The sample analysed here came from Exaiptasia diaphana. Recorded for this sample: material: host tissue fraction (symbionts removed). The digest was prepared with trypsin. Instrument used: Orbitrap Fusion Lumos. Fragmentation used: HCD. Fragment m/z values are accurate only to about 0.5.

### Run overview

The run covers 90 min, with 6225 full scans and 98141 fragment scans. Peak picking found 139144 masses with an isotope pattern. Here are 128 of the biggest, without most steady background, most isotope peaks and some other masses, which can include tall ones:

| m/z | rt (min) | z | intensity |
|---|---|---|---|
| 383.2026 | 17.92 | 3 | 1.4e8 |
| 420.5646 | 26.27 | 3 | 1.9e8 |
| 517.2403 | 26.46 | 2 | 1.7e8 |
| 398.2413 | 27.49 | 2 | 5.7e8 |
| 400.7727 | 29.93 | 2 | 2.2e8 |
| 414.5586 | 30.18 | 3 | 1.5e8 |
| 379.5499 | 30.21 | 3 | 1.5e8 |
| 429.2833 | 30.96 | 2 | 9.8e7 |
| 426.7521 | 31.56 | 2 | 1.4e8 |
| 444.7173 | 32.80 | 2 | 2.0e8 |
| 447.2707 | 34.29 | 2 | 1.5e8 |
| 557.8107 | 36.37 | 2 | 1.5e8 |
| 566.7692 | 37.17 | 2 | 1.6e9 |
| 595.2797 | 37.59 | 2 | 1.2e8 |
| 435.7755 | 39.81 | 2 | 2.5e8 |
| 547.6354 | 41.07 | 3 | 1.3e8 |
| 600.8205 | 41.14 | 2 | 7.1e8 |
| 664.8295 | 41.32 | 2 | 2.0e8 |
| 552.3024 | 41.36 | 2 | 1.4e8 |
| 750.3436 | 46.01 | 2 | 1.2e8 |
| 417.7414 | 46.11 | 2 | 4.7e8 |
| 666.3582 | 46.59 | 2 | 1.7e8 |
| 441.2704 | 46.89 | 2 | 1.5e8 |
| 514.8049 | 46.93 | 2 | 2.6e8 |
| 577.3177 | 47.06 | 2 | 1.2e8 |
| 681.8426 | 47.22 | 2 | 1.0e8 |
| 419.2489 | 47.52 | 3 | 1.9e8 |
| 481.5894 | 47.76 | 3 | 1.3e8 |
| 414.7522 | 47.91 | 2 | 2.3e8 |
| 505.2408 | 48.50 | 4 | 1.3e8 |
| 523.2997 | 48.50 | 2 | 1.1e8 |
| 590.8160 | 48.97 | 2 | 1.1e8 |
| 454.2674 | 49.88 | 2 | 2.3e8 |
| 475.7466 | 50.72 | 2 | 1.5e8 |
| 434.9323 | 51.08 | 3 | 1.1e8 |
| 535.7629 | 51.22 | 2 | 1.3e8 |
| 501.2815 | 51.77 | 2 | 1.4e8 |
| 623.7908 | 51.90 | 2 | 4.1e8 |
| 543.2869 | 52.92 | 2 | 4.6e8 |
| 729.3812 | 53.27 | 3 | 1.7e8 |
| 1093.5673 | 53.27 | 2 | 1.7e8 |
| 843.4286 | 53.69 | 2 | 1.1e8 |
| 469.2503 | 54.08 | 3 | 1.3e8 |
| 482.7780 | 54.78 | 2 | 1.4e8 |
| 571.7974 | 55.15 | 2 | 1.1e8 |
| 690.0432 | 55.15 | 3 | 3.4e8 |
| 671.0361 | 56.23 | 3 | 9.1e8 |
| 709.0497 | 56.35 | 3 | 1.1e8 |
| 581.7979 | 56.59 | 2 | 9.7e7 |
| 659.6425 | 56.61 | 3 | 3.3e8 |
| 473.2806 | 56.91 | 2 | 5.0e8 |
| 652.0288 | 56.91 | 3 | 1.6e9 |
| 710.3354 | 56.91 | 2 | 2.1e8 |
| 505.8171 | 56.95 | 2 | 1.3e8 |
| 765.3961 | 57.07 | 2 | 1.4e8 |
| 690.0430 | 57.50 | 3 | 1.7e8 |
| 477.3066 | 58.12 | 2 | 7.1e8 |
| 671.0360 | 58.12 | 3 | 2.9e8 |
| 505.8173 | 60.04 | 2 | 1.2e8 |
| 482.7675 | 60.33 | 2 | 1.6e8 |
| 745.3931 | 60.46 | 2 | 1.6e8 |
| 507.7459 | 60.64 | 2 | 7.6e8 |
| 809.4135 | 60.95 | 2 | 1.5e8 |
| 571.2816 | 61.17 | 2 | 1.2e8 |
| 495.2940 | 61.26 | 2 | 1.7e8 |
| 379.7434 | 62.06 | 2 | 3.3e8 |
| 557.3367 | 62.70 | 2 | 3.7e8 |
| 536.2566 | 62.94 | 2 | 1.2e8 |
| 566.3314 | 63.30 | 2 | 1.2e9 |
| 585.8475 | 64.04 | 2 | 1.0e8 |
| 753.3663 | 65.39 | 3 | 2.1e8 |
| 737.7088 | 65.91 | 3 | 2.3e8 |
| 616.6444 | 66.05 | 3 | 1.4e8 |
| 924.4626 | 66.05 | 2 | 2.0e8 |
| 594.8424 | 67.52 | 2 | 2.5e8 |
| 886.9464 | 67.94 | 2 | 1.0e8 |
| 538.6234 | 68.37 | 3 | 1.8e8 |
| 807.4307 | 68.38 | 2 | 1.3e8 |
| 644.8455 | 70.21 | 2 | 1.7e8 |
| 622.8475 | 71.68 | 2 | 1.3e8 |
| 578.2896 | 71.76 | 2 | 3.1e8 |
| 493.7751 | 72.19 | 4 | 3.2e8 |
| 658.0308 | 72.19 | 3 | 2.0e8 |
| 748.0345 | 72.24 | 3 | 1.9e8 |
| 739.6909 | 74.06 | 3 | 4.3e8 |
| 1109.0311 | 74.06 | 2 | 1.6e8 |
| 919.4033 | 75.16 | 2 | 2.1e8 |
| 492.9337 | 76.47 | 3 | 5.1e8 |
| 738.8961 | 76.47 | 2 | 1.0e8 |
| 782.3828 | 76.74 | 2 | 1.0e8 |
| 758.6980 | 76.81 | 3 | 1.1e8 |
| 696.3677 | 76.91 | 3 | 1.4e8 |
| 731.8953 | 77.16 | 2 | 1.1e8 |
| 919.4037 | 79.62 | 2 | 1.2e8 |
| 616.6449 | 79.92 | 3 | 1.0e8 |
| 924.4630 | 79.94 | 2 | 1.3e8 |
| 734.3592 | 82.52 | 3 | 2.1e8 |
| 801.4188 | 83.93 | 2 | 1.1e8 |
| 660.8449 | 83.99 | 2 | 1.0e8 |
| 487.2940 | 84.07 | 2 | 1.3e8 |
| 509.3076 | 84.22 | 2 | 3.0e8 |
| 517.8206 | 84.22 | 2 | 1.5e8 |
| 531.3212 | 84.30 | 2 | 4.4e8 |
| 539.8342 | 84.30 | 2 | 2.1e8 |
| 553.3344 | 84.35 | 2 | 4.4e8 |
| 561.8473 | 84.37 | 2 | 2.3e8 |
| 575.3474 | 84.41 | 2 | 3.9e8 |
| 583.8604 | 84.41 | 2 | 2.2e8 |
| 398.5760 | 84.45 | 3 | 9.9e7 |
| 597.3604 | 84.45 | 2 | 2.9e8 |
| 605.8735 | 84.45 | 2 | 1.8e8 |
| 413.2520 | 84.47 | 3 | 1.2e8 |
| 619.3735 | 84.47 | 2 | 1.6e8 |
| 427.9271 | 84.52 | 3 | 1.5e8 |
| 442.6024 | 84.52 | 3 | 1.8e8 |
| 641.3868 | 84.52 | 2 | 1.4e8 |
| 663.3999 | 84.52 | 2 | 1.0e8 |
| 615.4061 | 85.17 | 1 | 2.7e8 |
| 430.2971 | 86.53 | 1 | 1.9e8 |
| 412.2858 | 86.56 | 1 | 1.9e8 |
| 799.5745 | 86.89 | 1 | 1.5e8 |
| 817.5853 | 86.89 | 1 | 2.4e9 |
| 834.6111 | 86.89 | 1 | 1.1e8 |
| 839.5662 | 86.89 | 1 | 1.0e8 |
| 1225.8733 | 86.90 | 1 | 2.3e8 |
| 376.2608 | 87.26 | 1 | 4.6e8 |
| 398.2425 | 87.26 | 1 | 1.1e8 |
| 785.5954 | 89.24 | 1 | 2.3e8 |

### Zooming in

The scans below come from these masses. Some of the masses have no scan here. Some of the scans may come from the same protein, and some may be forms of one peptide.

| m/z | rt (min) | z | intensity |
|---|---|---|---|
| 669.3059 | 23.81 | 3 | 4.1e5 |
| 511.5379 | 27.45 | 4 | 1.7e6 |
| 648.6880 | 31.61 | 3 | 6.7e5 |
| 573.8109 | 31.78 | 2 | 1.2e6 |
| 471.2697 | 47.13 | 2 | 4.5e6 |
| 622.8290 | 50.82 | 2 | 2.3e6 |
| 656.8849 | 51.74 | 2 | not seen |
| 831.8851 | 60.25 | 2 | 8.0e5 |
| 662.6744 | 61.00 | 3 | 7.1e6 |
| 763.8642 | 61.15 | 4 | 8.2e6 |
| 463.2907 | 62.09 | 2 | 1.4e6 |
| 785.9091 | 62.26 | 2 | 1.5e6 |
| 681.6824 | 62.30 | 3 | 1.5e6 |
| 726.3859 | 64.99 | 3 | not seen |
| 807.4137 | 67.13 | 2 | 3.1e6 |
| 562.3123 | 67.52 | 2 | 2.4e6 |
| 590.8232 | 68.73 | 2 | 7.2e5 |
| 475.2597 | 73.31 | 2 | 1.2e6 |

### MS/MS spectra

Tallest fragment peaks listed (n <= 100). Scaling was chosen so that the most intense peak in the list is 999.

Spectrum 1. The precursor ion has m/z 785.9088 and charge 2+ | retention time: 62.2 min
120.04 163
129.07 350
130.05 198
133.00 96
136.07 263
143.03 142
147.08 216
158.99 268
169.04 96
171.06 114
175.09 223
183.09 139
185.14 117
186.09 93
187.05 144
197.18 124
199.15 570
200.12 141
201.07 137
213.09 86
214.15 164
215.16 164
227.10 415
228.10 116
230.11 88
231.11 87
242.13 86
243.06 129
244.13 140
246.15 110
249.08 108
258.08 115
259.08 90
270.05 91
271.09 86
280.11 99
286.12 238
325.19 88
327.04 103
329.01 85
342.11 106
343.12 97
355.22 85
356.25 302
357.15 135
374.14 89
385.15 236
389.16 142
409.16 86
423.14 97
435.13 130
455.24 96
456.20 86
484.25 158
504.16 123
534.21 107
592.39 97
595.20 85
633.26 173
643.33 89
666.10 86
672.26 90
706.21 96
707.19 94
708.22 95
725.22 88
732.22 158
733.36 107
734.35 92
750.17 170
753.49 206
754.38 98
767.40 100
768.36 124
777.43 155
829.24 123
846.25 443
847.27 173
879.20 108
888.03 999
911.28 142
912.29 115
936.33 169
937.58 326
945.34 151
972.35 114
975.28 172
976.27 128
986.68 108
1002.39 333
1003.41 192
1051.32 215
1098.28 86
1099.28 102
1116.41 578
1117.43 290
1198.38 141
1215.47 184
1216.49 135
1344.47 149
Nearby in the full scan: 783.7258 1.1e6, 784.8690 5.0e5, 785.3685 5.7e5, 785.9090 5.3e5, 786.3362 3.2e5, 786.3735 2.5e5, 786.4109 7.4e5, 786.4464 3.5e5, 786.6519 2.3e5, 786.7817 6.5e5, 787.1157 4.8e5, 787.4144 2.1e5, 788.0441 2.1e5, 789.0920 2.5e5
Leading candidate: LIEVNGVNVEDVDR, probability 99%
Peak assignments: 175.09 = y1+ | 389.16 = y3+ | 504.16 = y4+ | 633.26 = y5+ | 732.22 = y6+ | 846.25 = y7+ | 945.34 = y8+ | 1002.39 = y9+ | 1116.41 = y10+ | 1215.47 = y11+ | 1344.47 = y12+ | 227.10 = b2+ | 356.25 = b3+ | 455.24 = b4+ | 199.15 = a2+ | 847.27 = y7+ M+1 | 1003.41 = y9+ M+1 | 1117.43 = y10+ M+1 | 1216.49 = y11+ M+1

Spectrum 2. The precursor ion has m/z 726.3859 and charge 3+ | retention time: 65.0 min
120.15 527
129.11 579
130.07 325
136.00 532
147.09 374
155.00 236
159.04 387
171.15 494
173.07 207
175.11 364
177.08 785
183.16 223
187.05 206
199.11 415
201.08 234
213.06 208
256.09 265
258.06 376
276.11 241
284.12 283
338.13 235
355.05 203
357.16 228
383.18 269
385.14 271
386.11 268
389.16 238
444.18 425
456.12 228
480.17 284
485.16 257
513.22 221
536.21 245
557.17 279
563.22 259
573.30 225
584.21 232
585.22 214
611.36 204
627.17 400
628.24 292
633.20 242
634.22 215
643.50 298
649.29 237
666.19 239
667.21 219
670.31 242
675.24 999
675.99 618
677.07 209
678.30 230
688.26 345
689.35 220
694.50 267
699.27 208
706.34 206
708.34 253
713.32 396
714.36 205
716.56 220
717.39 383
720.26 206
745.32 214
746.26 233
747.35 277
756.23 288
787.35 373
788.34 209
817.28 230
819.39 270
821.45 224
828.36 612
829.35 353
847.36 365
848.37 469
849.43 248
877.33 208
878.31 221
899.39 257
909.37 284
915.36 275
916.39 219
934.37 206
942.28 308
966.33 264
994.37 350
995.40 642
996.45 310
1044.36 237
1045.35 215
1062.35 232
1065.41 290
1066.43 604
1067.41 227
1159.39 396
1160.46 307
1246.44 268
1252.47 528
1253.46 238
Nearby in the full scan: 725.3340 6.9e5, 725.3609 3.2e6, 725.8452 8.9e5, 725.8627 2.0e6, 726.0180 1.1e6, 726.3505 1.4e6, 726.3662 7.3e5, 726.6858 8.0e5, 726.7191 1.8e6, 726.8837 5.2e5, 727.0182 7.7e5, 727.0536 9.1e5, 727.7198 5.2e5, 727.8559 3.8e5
Leading candidate: TVHFVEPVGPNTATGILPGDR, probability 99%
Peak assignments: 175.11 = y1+ | 444.18 = y4+ | 557.17 = y5+ | 670.31 = y6+ | 828.36 = y8+ | 899.39 = y9+ | 847.36 = y17++ | 201.08 = b2+ | 338.13 = b3+ | 485.16 = b4+ | 584.21 = b5+ | 713.32 = b6+ | 357.16 = b6++ | 909.37 = b8+ | 966.33 = b9+ | 675.24 = b13++ | 183.16 = b2-H2O+ | 173.07 = a2+ | 120.15 = immonium F | 714.36 = b6+ M+1 | 829.35 = y8+ M+1

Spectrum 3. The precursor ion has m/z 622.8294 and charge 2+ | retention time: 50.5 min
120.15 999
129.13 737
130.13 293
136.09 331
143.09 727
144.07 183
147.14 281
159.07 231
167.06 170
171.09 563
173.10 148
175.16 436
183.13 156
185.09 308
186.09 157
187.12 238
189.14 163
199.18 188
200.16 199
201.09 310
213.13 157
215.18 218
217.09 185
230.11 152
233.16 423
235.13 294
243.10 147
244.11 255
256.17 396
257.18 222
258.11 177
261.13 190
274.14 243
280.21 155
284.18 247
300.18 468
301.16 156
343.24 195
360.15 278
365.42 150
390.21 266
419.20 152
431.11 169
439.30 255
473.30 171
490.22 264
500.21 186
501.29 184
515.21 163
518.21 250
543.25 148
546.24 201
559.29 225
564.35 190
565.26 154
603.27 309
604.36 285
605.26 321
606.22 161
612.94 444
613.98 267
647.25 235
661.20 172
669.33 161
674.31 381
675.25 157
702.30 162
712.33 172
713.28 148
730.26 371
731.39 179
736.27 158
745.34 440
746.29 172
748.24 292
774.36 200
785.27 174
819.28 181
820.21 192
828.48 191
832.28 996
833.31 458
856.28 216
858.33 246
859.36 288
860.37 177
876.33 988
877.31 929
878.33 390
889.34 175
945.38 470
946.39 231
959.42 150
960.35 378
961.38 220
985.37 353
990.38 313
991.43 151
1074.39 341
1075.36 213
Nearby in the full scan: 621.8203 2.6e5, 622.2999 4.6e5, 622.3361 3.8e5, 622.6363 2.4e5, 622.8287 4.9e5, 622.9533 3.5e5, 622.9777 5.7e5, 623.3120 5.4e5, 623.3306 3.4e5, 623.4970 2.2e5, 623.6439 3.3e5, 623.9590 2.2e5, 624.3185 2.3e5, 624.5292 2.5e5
Leading candidate: VAELSAALAEDR, probability 99%
Peak assignments: 175.16 = y1+ | 419.20 = y3+ | 490.22 = y4+ | 603.27 = y5+ | 674.31 = y6+ | 745.34 = y7+ | 832.28 = y8+ | 945.38 = y9+ | 1074.39 = y10+ | 171.09 = b2+ | 300.18 = b3+ | 500.21 = b5+ | 143.09 = a2+ | 473.30 = y9++ or y4-NH3+ | 675.25 = y6+ M+1 | 746.29 = y7+ M+1 | 833.31 = y8+ M+1 | 946.39 = y9+ M+1 | 1075.36 = y10+ M+1

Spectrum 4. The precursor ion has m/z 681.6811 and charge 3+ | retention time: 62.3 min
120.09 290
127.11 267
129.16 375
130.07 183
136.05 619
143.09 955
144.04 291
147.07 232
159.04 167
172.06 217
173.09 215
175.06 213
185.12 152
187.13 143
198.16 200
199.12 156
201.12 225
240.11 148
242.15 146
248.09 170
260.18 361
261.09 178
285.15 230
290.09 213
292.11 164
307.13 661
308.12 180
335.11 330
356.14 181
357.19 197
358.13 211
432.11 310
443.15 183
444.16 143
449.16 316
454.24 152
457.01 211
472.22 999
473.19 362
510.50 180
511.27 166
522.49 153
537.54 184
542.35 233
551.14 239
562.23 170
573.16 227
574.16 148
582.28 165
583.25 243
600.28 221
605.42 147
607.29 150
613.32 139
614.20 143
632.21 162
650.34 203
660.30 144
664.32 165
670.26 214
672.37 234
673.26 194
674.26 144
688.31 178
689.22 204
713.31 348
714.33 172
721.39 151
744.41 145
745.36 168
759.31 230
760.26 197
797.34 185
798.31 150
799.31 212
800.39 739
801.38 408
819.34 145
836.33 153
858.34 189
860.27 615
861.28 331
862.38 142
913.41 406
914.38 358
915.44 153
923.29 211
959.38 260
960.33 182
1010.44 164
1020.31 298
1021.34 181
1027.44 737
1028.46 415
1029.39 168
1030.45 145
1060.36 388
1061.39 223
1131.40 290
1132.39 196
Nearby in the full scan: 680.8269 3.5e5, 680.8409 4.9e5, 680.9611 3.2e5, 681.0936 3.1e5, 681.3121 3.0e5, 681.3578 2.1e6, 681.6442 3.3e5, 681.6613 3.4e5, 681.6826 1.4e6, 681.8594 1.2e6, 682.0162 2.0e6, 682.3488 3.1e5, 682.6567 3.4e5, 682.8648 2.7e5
Leading candidate: (+57.02)-LNATNVELATVTADNHFR, probability 75%; alternatively something else, probability 25%
Peak assignments: 175.06 = y1+ | 573.16 = y4+ | 688.31 = y5+ | 759.31 = y6+ | 860.27 = y7+ | 959.38 = y8+ | 1060.36 = y9+ | 1131.40 = y10+ | 285.15 = b2+ | 356.14 = b3+ | 457.01 = b4+ | 670.26 = b6+ | 799.31 = b7+ | 143.09 = a1+ | 120.09 = immonium F | 960.33 = y8+ M+1 | 1061.39 = y9+ M+1 | 1132.39 = y10+ M+1

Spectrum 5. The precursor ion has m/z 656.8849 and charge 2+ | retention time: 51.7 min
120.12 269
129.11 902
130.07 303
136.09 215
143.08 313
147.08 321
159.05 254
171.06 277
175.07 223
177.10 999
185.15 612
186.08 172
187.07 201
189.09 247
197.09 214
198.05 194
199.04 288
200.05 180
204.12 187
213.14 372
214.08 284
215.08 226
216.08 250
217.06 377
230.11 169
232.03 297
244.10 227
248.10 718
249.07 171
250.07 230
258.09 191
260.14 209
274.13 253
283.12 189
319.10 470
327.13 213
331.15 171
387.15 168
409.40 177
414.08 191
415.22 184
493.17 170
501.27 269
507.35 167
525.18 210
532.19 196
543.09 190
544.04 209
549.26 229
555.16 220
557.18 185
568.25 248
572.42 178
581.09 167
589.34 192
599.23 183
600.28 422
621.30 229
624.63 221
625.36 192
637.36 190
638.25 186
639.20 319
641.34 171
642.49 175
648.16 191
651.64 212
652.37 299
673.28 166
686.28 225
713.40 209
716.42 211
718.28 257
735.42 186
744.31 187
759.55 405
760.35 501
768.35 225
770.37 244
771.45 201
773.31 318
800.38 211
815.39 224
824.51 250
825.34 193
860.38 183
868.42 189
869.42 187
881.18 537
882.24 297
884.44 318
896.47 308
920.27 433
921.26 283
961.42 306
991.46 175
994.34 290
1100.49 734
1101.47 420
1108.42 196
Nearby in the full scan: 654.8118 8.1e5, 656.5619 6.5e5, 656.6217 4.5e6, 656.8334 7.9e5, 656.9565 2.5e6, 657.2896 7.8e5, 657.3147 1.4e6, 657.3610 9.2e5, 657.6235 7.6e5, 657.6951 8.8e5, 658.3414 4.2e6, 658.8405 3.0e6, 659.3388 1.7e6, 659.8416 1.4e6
Leading candidate: IVSENGIVVINR, probability 90%
Peak assignments: 175.07 = y1+ | 501.27 = y4+ | 600.28 = y5+ | 713.40 = y6+ | 770.37 = y7+ | 884.44 = y8+ | 507.35 = y9++ | 1100.49 = y10+ | 213.14 = b2+ | 543.09 = b5+ | 525.18 = b5-H2O+ | 185.15 = a2+ | 1101.47 = y10+ M+1

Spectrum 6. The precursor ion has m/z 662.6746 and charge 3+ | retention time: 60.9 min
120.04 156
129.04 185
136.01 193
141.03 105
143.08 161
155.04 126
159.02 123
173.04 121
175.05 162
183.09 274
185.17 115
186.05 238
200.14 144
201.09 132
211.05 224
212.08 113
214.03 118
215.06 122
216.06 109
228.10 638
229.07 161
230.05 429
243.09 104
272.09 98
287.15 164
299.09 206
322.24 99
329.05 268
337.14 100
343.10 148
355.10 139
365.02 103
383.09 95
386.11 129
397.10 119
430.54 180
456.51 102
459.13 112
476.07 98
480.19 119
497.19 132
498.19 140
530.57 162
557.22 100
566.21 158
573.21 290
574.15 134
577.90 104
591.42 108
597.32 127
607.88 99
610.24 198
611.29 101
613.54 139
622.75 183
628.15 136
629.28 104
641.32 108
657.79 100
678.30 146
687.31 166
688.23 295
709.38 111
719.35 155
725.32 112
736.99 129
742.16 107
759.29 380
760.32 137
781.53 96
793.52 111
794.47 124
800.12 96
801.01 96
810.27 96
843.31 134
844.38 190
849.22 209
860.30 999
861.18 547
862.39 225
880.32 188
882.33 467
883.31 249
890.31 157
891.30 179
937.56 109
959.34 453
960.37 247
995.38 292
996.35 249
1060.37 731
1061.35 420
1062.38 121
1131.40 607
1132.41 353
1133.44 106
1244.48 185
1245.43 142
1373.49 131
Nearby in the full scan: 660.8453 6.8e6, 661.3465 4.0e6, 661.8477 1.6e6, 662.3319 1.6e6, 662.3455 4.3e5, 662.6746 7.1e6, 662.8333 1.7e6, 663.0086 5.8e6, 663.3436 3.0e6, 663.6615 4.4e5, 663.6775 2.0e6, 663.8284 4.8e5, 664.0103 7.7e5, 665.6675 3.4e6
Leading candidate: LNATNVELATVTADNHFR, probability 99%
Peak assignments: 175.05 = y1+ | 322.24 = y2+ | 459.13 = y3+ | 230.05 = y3++ | 573.21 = y4+ | 688.23 = y5+ | 759.29 = y6+ | 860.30 = y7+ | 959.34 = y8+ | 480.19 = y8++ | 1060.37 = y9+ | 1131.40 = y10+ | 566.21 = y10++ | 1244.48 = y11+ | 622.75 = y11++ | 687.31 = y12++ | 736.99 = y13++ | 844.38 = y15++ | 880.32 = y16++ | 228.10 = b2+ | 299.09 = b3+ | 843.31 = y7-NH3+ | 211.05 = b2-NH3+ | 383.09 = b4-NH3+ | 497.19 = b5-NH3+ | 120.04 = immonium F | 574.15 = y4+ M+1 | 760.32 = y6+ M+1 | 861.18 = y7+ M+1 | 960.37 = y8+ M+1 | 1061.35 = y9+ M+1 | 1132.41 = y10+ M+1 | 1245.43 = y11+ M+1

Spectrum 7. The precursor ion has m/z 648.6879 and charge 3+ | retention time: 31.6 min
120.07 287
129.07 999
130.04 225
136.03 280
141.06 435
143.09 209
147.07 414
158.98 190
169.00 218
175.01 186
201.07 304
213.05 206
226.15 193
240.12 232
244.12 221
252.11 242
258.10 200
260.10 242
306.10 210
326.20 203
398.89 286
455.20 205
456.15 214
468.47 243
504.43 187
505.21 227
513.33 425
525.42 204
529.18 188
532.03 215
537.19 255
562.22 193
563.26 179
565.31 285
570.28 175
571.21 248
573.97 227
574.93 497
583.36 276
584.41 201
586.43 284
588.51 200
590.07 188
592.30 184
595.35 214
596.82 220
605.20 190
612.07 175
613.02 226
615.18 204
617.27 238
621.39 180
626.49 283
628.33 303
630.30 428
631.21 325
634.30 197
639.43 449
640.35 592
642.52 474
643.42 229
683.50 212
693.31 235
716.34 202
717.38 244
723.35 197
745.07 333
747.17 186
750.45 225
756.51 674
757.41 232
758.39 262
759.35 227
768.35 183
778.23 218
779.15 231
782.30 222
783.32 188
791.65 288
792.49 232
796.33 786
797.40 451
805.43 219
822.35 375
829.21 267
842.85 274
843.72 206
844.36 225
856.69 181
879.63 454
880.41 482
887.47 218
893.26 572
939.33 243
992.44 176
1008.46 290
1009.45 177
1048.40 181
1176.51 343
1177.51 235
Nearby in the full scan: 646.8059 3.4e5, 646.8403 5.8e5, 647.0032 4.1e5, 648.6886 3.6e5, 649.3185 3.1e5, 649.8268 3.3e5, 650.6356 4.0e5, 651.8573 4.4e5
Leading candidate: KPVE(+57.02)EKPAPDPADGPVIK, probability 35%; alternatively (+57.02)-KPVEEKPAPDPADGPVIK, probability 15%; alternatively KPVEE(+57.02)KPAPDPADGPVIK, probability 10%; alternatively something else, probability 40%
The site of the modification is ambiguous.
Peak assignments under the best match: 147.07 = y1+ | 260.10 = y2+ | 513.33 = y5+ | 628.33 = y6+ | 796.33 = y8+ | 398.89 = y8++ | 1008.46 = y10+ | 505.21 = y10++ | 1176.51 = y12+ | 717.38 = y14++ | 226.15 = b2+ | 640.35 = b5+ | 768.35 = b6+ | 574.93 = b10++ | 716.34 = b13++ | 745.07 = b14++ | 842.85 = b16++ | 129.07 = y1-H2O+ | 456.15 = y9++ or y4+ | 797.40 = y8+ M+1 | 1009.45 = y10+ M+1 | 1177.51 = y12+ M+1

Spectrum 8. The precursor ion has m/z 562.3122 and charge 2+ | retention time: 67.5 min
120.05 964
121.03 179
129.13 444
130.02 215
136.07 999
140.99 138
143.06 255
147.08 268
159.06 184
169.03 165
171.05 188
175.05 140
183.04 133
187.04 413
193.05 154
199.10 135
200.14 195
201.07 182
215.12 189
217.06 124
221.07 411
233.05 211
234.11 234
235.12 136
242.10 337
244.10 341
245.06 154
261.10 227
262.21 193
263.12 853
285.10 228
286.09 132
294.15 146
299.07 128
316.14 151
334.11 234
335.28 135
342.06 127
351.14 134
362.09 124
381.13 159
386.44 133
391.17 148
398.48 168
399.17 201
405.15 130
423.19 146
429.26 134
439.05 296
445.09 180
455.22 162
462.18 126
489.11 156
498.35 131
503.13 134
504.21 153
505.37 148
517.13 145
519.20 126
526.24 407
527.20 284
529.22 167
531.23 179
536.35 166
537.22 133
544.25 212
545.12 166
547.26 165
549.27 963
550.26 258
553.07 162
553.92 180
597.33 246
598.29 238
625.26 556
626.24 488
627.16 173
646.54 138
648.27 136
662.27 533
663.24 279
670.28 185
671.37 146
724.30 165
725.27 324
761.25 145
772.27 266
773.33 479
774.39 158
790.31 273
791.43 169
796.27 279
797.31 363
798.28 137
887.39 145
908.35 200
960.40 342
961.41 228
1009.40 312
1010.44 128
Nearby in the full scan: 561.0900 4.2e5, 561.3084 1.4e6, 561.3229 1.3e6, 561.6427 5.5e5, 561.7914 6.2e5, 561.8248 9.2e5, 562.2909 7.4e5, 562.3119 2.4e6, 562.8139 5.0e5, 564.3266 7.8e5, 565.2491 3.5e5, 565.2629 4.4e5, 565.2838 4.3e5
Leading candidate: YGLQLPAFSK, probability 99%
Peak assignments: 147.08 = y1+ | 234.11 = y2+ | 381.13 = y3+ | 549.27 = y5+ | 662.27 = y6+ | 790.31 = y7+ | 960.40 = y9+ | 221.07 = b2+ | 334.11 = b3+ | 462.18 = b4+ | 129.13 = y1-H2O+ | 217.06 = y2-NH3+ | 531.23 = y5-H2O+ | 316.14 = b3-H2O+ | 445.09 = b4-NH3+ | 193.05 = a2+ | 120.05 = immonium F | 550.26 = y5+ M+1 | 663.24 = y6+ M+1 | 791.43 = y7+ M+1 | 961.41 = y9+ M+1

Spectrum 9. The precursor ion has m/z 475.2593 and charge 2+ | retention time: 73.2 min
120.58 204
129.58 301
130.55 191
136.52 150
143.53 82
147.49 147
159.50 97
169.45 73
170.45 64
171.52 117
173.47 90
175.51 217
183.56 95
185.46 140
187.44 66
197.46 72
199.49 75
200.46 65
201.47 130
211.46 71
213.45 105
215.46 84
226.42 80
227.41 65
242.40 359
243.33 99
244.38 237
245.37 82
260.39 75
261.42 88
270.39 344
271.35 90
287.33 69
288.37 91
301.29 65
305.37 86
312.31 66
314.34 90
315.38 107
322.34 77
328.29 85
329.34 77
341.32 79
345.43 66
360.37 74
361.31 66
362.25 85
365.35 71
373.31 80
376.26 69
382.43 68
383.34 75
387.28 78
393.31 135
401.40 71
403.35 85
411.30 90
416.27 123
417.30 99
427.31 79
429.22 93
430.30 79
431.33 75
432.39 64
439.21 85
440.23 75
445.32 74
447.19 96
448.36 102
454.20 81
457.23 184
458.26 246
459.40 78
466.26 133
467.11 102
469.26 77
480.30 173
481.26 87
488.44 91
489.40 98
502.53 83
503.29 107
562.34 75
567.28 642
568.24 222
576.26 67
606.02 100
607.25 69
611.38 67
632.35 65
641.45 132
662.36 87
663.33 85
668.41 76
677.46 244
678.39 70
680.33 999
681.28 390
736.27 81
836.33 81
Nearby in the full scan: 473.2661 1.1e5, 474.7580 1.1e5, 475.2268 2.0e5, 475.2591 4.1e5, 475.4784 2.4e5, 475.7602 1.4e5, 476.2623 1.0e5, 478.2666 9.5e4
Leading candidate: (+42.01)-AGVISSAFR, probability 99%
Peak assignments: 322.34 = y2+ | 393.31 = y3+ | 480.30 = y4+ | 567.28 = y5+ | 680.33 = y6+ | 836.33 = y8+ | 270.39 = b3+ | 383.34 = b4+ | 376.26 = y3-NH3+ | 365.35 = b4-H2O+ | 242.40 = a3+ | 466.26 = precursor-H2O++ | 568.24 = y5+ M+1 | 681.28 = y6+ M+1

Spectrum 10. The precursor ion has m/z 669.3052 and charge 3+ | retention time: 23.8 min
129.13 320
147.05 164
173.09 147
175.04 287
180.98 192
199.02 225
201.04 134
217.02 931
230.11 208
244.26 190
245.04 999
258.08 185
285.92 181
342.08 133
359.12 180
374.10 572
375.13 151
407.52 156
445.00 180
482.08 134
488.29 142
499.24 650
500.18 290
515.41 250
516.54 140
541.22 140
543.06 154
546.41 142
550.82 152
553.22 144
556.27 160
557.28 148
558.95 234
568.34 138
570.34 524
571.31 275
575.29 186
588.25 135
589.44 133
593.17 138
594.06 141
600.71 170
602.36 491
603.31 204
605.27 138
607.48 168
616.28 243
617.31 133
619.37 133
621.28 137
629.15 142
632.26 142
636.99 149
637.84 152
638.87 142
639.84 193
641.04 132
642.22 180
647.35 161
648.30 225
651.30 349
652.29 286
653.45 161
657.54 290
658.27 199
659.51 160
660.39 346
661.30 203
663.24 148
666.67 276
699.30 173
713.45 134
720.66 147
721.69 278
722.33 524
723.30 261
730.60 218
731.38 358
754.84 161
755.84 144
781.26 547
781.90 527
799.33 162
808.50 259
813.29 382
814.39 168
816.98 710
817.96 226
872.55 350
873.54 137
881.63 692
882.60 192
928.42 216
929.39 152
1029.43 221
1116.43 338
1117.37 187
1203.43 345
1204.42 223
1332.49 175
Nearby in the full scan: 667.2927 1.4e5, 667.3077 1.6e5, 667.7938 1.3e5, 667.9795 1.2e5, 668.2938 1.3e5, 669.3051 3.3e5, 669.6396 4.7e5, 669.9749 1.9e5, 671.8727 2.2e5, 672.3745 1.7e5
Leading candidate: DEEATQESSTDNEAPVKR, probability 99%
Peak assignments: 175.04 = y1+ | 499.24 = y4+ | 570.34 = y5+ | 699.30 = y6+ | 813.29 = y7+ | 928.42 = y8+ | 1029.43 = y9+ | 515.41 = y9++ | 1116.43 = y10+ | 558.95 = y10++ | 1203.43 = y11+ | 602.36 = y11++ | 1332.49 = y12+ | 666.67 = y12++ | 781.26 = y14++ | 816.98 = y15++ | 881.63 = y16++ | 245.04 = b2+ | 374.10 = b3+ | 553.22 = y5-NH3+ | 217.02 = a2+ | 445.00 = b4+ or y12+++ | 588.25 = b11-H2O++ or y16+++ | 663.24 = precursor-H2O+++ | 375.13 = b3+ M+1 | 500.18 = y4+ M+1 | 814.39 = y7+ M+1 | 929.39 = y8+ M+1 | 1117.37 = y10+ M+1 | 1204.42 = y11+ M+1

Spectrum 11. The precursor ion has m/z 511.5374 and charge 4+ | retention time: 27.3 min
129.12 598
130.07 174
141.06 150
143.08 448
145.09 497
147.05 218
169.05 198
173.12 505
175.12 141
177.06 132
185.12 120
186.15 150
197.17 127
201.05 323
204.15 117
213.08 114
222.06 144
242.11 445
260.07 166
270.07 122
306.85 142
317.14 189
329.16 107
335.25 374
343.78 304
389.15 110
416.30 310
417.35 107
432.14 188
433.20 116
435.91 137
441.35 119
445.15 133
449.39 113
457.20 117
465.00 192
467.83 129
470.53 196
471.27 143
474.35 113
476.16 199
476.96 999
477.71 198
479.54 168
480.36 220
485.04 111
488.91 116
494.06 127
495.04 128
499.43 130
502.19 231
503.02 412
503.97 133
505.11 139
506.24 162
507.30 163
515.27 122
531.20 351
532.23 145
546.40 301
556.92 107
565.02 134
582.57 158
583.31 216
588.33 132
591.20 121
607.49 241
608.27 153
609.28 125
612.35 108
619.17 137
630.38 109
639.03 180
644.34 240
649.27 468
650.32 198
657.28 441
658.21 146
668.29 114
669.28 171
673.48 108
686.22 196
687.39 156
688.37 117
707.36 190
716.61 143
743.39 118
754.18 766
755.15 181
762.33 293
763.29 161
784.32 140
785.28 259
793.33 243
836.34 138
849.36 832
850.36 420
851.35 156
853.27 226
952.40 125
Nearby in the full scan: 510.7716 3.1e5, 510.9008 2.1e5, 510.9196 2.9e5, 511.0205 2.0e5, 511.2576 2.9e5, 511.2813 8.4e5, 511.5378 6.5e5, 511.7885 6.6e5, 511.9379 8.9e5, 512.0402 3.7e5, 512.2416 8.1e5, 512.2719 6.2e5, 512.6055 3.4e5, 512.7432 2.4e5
Leading candidate: KPVEEKPAPDPADGPVIKR, probability 99%
Peak assignments: 175.12 = y1+ | 416.30 = y3+ | 515.27 = y4+ | 612.35 = y5+ | 669.28 = y6+ | 335.25 = y6++ | 784.32 = y7+ | 476.96 = y9++ | 583.31 = b5+ | 488.91 = b9++ | 546.40 = b10++ | 630.38 = b12++ | 716.61 = b14++ | 417.35 = y3+ M+1

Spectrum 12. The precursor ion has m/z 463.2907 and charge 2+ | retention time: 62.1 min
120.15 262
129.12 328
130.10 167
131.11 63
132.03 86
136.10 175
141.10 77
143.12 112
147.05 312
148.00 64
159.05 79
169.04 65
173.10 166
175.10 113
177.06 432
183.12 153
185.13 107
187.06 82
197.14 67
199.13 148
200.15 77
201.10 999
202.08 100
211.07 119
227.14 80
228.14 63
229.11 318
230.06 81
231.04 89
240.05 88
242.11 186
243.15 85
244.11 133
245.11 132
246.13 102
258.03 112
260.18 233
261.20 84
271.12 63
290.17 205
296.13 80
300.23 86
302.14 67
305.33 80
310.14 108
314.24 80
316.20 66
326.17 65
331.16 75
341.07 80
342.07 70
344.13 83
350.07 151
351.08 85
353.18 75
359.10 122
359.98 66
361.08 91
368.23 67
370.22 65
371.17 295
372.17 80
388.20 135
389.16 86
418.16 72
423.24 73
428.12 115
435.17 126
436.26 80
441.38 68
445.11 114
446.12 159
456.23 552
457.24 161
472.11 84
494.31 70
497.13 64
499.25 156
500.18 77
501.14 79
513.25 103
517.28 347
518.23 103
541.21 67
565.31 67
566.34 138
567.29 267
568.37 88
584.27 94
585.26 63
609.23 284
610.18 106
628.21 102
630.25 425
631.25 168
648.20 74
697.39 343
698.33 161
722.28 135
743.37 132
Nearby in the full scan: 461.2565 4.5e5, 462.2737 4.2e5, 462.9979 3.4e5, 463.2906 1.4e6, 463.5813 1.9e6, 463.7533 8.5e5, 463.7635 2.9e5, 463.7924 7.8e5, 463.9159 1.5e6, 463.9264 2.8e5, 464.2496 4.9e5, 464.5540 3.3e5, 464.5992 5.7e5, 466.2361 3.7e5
Leading candidate: DLLQPLVK, probability 90%
Peak assignments: 147.05 = y1+ | 246.13 = y2+ | 456.23 = y4+ | 584.27 = y5+ | 697.39 = y6+ | 229.11 = b2+ | 567.29 = b5+ | 129.12 = y1-H2O+ | 211.07 = b2-H2O+ | 201.10 = a2+ | 314.24 = a3+ | 457.24 = y4+ M+1 | 568.37 = b5+ M+1 | 698.33 = y6+ M+1

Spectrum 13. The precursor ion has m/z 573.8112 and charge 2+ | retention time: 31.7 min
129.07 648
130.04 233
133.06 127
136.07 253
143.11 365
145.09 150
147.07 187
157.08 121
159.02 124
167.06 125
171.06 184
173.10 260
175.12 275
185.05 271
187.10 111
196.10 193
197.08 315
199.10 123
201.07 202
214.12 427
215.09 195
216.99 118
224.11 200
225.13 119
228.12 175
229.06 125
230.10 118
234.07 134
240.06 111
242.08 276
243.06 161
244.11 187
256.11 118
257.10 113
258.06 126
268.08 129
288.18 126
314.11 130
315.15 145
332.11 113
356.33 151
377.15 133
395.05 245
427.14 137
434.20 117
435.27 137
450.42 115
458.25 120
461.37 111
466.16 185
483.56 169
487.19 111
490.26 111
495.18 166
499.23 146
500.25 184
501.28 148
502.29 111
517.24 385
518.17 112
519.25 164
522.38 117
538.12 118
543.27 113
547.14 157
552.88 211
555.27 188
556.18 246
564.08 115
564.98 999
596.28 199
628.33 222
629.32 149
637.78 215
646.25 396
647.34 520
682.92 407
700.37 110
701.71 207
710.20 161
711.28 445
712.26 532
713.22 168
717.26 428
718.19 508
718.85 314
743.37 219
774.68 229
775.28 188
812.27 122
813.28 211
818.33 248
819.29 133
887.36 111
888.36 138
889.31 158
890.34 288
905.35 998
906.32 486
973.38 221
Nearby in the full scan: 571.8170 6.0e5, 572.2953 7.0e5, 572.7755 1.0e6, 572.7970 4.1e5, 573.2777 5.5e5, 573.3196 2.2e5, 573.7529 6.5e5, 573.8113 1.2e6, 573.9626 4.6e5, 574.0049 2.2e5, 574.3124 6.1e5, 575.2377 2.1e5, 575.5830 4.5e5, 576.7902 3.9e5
Leading candidate: QLSTAETQLR, probability 98%
Peak assignments: 175.12 = y1+ | 288.18 = y2+ | 517.24 = y4+ | 646.25 = y5+ | 717.26 = y6+ | 818.33 = y7+ | 905.35 = y8+ | 242.08 = b2+ | 499.23 = y4-H2O+ | 887.36 = y8-H2O+ | 888.36 = y8-NH3+ | 224.11 = b2-H2O+ | 214.12 = a2+ | 564.98 = precursor-H2O++ | 518.17 = y4+ M+1 | 819.29 = y7+ M+1 | 906.32 = y8+ M+1

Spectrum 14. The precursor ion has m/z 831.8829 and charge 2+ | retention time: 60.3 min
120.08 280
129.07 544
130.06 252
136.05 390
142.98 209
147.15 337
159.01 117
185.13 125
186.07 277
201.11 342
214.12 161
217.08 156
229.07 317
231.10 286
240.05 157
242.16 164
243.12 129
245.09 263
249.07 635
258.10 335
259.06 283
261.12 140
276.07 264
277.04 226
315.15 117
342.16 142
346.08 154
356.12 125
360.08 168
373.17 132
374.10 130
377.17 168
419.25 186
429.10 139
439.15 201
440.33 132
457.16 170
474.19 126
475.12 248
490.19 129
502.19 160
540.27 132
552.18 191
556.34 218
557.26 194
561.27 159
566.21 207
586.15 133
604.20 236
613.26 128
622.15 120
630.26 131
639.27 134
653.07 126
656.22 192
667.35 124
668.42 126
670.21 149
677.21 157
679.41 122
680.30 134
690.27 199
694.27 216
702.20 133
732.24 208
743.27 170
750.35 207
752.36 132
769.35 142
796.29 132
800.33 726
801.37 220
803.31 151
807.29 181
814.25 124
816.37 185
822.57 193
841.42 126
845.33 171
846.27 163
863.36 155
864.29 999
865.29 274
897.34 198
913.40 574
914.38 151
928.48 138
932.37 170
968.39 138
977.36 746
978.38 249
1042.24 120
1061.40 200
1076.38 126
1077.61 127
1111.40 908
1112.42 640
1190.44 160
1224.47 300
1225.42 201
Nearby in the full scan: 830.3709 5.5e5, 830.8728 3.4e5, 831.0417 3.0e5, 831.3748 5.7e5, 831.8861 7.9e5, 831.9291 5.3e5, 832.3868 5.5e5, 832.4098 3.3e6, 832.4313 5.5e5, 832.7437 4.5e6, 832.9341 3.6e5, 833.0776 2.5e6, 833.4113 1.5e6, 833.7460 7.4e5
Leading candidate: VEEDEEEIEALTEK, probability 90%
Peak assignments: 147.15 = y1+ | 276.07 = y2+ | 377.17 = y3+ | 490.19 = y4+ | 561.27 = y5+ | 690.27 = y6+ | 803.31 = y7+ | 932.37 = y8+ | 1061.40 = y9+ | 1190.44 = y10+ | 229.07 = b2+ | 129.07 = y1-H2O+ | 201.11 = a2+

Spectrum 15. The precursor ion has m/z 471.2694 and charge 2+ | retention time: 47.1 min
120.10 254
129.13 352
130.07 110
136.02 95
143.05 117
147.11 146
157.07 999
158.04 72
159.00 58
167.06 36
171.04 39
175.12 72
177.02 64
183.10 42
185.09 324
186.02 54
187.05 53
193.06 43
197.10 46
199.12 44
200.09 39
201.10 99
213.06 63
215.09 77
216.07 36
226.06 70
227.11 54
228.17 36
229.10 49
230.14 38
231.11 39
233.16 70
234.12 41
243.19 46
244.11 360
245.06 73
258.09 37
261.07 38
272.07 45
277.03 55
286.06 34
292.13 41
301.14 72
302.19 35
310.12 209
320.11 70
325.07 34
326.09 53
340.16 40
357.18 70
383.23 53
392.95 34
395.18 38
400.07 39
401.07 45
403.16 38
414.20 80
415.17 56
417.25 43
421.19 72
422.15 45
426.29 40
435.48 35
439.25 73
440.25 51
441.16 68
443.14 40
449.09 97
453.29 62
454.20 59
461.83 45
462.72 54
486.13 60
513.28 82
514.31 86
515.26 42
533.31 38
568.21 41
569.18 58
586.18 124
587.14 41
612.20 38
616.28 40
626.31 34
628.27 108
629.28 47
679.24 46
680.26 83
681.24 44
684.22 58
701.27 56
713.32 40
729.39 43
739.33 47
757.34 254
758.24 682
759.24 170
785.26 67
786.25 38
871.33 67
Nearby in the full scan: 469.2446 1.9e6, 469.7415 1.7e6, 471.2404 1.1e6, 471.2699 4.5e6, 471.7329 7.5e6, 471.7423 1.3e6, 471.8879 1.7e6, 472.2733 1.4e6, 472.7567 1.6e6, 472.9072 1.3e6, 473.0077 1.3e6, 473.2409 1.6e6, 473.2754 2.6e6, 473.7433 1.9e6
Leading candidate: ALEDVGLPK, probability 99%
Peak assignments: 147.11 = y1+ | 244.11 = y2+ | 357.18 = y3+ | 414.20 = y4+ | 513.28 = y5+ | 628.27 = y6+ | 757.34 = y7+ | 185.09 = b2+ | 129.13 = y1-H2O+ | 226.06 = y2-H2O+ | 340.16 = y3-NH3+ | 739.33 = y7-H2O+ | 167.06 = b2-H2O+ | 680.26 = b7-H2O+ | 157.07 = a2+ | 629.28 = y6+ M+1 | 681.24 = b7-H2O+ M+1

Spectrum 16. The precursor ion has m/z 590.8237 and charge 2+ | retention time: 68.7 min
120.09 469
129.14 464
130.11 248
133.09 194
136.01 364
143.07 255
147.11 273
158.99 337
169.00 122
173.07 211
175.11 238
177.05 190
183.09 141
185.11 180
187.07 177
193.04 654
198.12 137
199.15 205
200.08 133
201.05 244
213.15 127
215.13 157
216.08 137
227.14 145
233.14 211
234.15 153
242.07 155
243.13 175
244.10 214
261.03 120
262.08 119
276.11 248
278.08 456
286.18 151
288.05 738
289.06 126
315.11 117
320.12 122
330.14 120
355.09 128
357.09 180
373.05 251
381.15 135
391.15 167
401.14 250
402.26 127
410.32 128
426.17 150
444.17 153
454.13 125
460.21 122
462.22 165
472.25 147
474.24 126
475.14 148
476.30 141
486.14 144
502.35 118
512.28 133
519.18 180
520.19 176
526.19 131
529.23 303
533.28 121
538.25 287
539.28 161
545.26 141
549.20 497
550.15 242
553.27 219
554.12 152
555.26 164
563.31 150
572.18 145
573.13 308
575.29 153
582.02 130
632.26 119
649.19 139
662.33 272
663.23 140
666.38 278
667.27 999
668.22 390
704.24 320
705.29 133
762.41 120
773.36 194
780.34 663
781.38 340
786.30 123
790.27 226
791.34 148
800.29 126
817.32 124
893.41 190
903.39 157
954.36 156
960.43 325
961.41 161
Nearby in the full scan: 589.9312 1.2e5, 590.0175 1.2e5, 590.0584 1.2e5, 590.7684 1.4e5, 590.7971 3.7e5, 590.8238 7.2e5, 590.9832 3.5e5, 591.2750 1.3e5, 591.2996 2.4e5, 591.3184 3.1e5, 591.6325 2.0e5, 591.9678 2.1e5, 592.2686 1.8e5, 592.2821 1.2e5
Compared with scan 8, this peptide measures about 57.02 Da heavier. The peaks in common include that scan's y1+, y3+, y5+, y6+ and y9+. Shifted by that mass: scan 8's b2+ to 278.08, b3+ to 391.15, b4+ to 519.18.
Leading candidate: (+57.02)-YGLQLPAFSK, probability 80%; alternatively something else, probability 20%
Peak assignments: 147.11 = y1+ | 381.15 = y3+ | 549.20 = y5+ | 662.33 = y6+ | 903.39 = y8+ | 960.43 = y9+ | 278.08 = b2+ | 391.15 = b3+ | 519.18 = b4+ | 632.26 = b5+ | 800.29 = b7+ | 129.14 = y1-H2O+ | 773.36 = y7-NH3+ | 373.05 = b3-H2O+ | 193.04 = a1+ | 582.02 = precursor-H2O++ | 120.09 = immonium F | 136.01 = immonium Y | 550.15 = y5+ M+1 | 663.23 = y6+ M+1 | 961.41 = y9+ M+1

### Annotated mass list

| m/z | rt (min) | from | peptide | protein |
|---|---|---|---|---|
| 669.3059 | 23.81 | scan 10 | DEEATQESSTDNEAPVKR | High mobility group protein HMGI-C-like (A0A913XIB5) |
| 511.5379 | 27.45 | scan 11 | KPVEEKPAPDPADGPVIKR | High mobility group protein HMGI-C-like (A0A913XIB5) |
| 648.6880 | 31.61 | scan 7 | KPVE(+57.02)EKPAPDPADGPVIK (only a guess) | High mobility group protein HMGI-C-like (A0A913XIB5), if the peptide is right |
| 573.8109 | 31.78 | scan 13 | QLSTAETQLR | Unconventional myosin-XVIIIa-like (A0A913Y5Z6) |
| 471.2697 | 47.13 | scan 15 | ALEDVGLPK | Ras GTPase-activating-like protein IQGAP1 (A0A913Y8R9) |
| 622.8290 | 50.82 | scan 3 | VAELSAALAEDR | Unconventional myosin-XVIIIa-like (A0A913Y5Z6) |
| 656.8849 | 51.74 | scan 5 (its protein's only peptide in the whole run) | IVSENGIVVINR | Nicotinamide-nucleotide adenylyltransferase (A0A913X9Q4) (rests on one peptide) |
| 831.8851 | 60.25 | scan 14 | VEEDEEEIEALTEK | Unconventional myosin-XVIIIa-like (A0A913Y5Z6) |
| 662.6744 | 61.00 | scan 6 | LNATNVELATVTADNHFR | Proteasome subunit alpha type (A0A913XI69) |
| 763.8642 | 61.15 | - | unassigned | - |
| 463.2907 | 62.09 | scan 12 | DLLQPLVK | Ras GTPase-activating-like protein IQGAP1 (A0A913Y8R9) |
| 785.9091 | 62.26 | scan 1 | LIEVNGVNVEDVDR | Unconventional myosin-XVIIIa-like (A0A913Y5Z6) |
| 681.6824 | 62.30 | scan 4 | (+57.02)-LNATNVELATVTADNHFR (uncertain) | Proteasome subunit alpha type (A0A913XI69), if the peptide is right |
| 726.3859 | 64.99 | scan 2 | TVHFVEPVGPNTATGILPGDR | Unconventional myosin-XVIIIa-like (A0A913Y5Z6) |
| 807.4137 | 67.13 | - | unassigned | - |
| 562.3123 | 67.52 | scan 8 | YGLQLPAFSK | Ras GTPase-activating-like protein IQGAP1 (A0A913Y8R9) |
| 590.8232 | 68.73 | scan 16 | (+57.02)-YGLQLPAFSK (uncertain) | Ras GTPase-activating-like protein IQGAP1 (A0A913Y8R9), if the peptide is right |
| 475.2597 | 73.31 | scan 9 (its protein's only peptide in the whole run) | (+42.01)-AGVISSAFR | Uncharacterized protein (A0A913XYC8) (rests on one peptide) |

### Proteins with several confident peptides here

- Scans 1, 2, 3, 13 and 14: 5 peptides of Unconventional myosin-XVIIIa-like (A0A913Y5Z6). These scans cover residues 364-398, 1384-1395, 1857-1870 and 1877-1886 of its 2185 residues.
- Scans 8, 12 and 15: 3 peptides of Ras GTPase-activating-like protein IQGAP1 (A0A913Y8R9). These scans cover residues 127-135, 197-206 and 1084-1091 of its 1675 residues. Scan 16 may belong here too.
- Scans 10 and 11: 2 peptides of High mobility group protein HMGI-C-like (A0A913XIB5). These scans cover residues 16-33 and 40-58 of its 141 residues. Scan 7 may belong here too.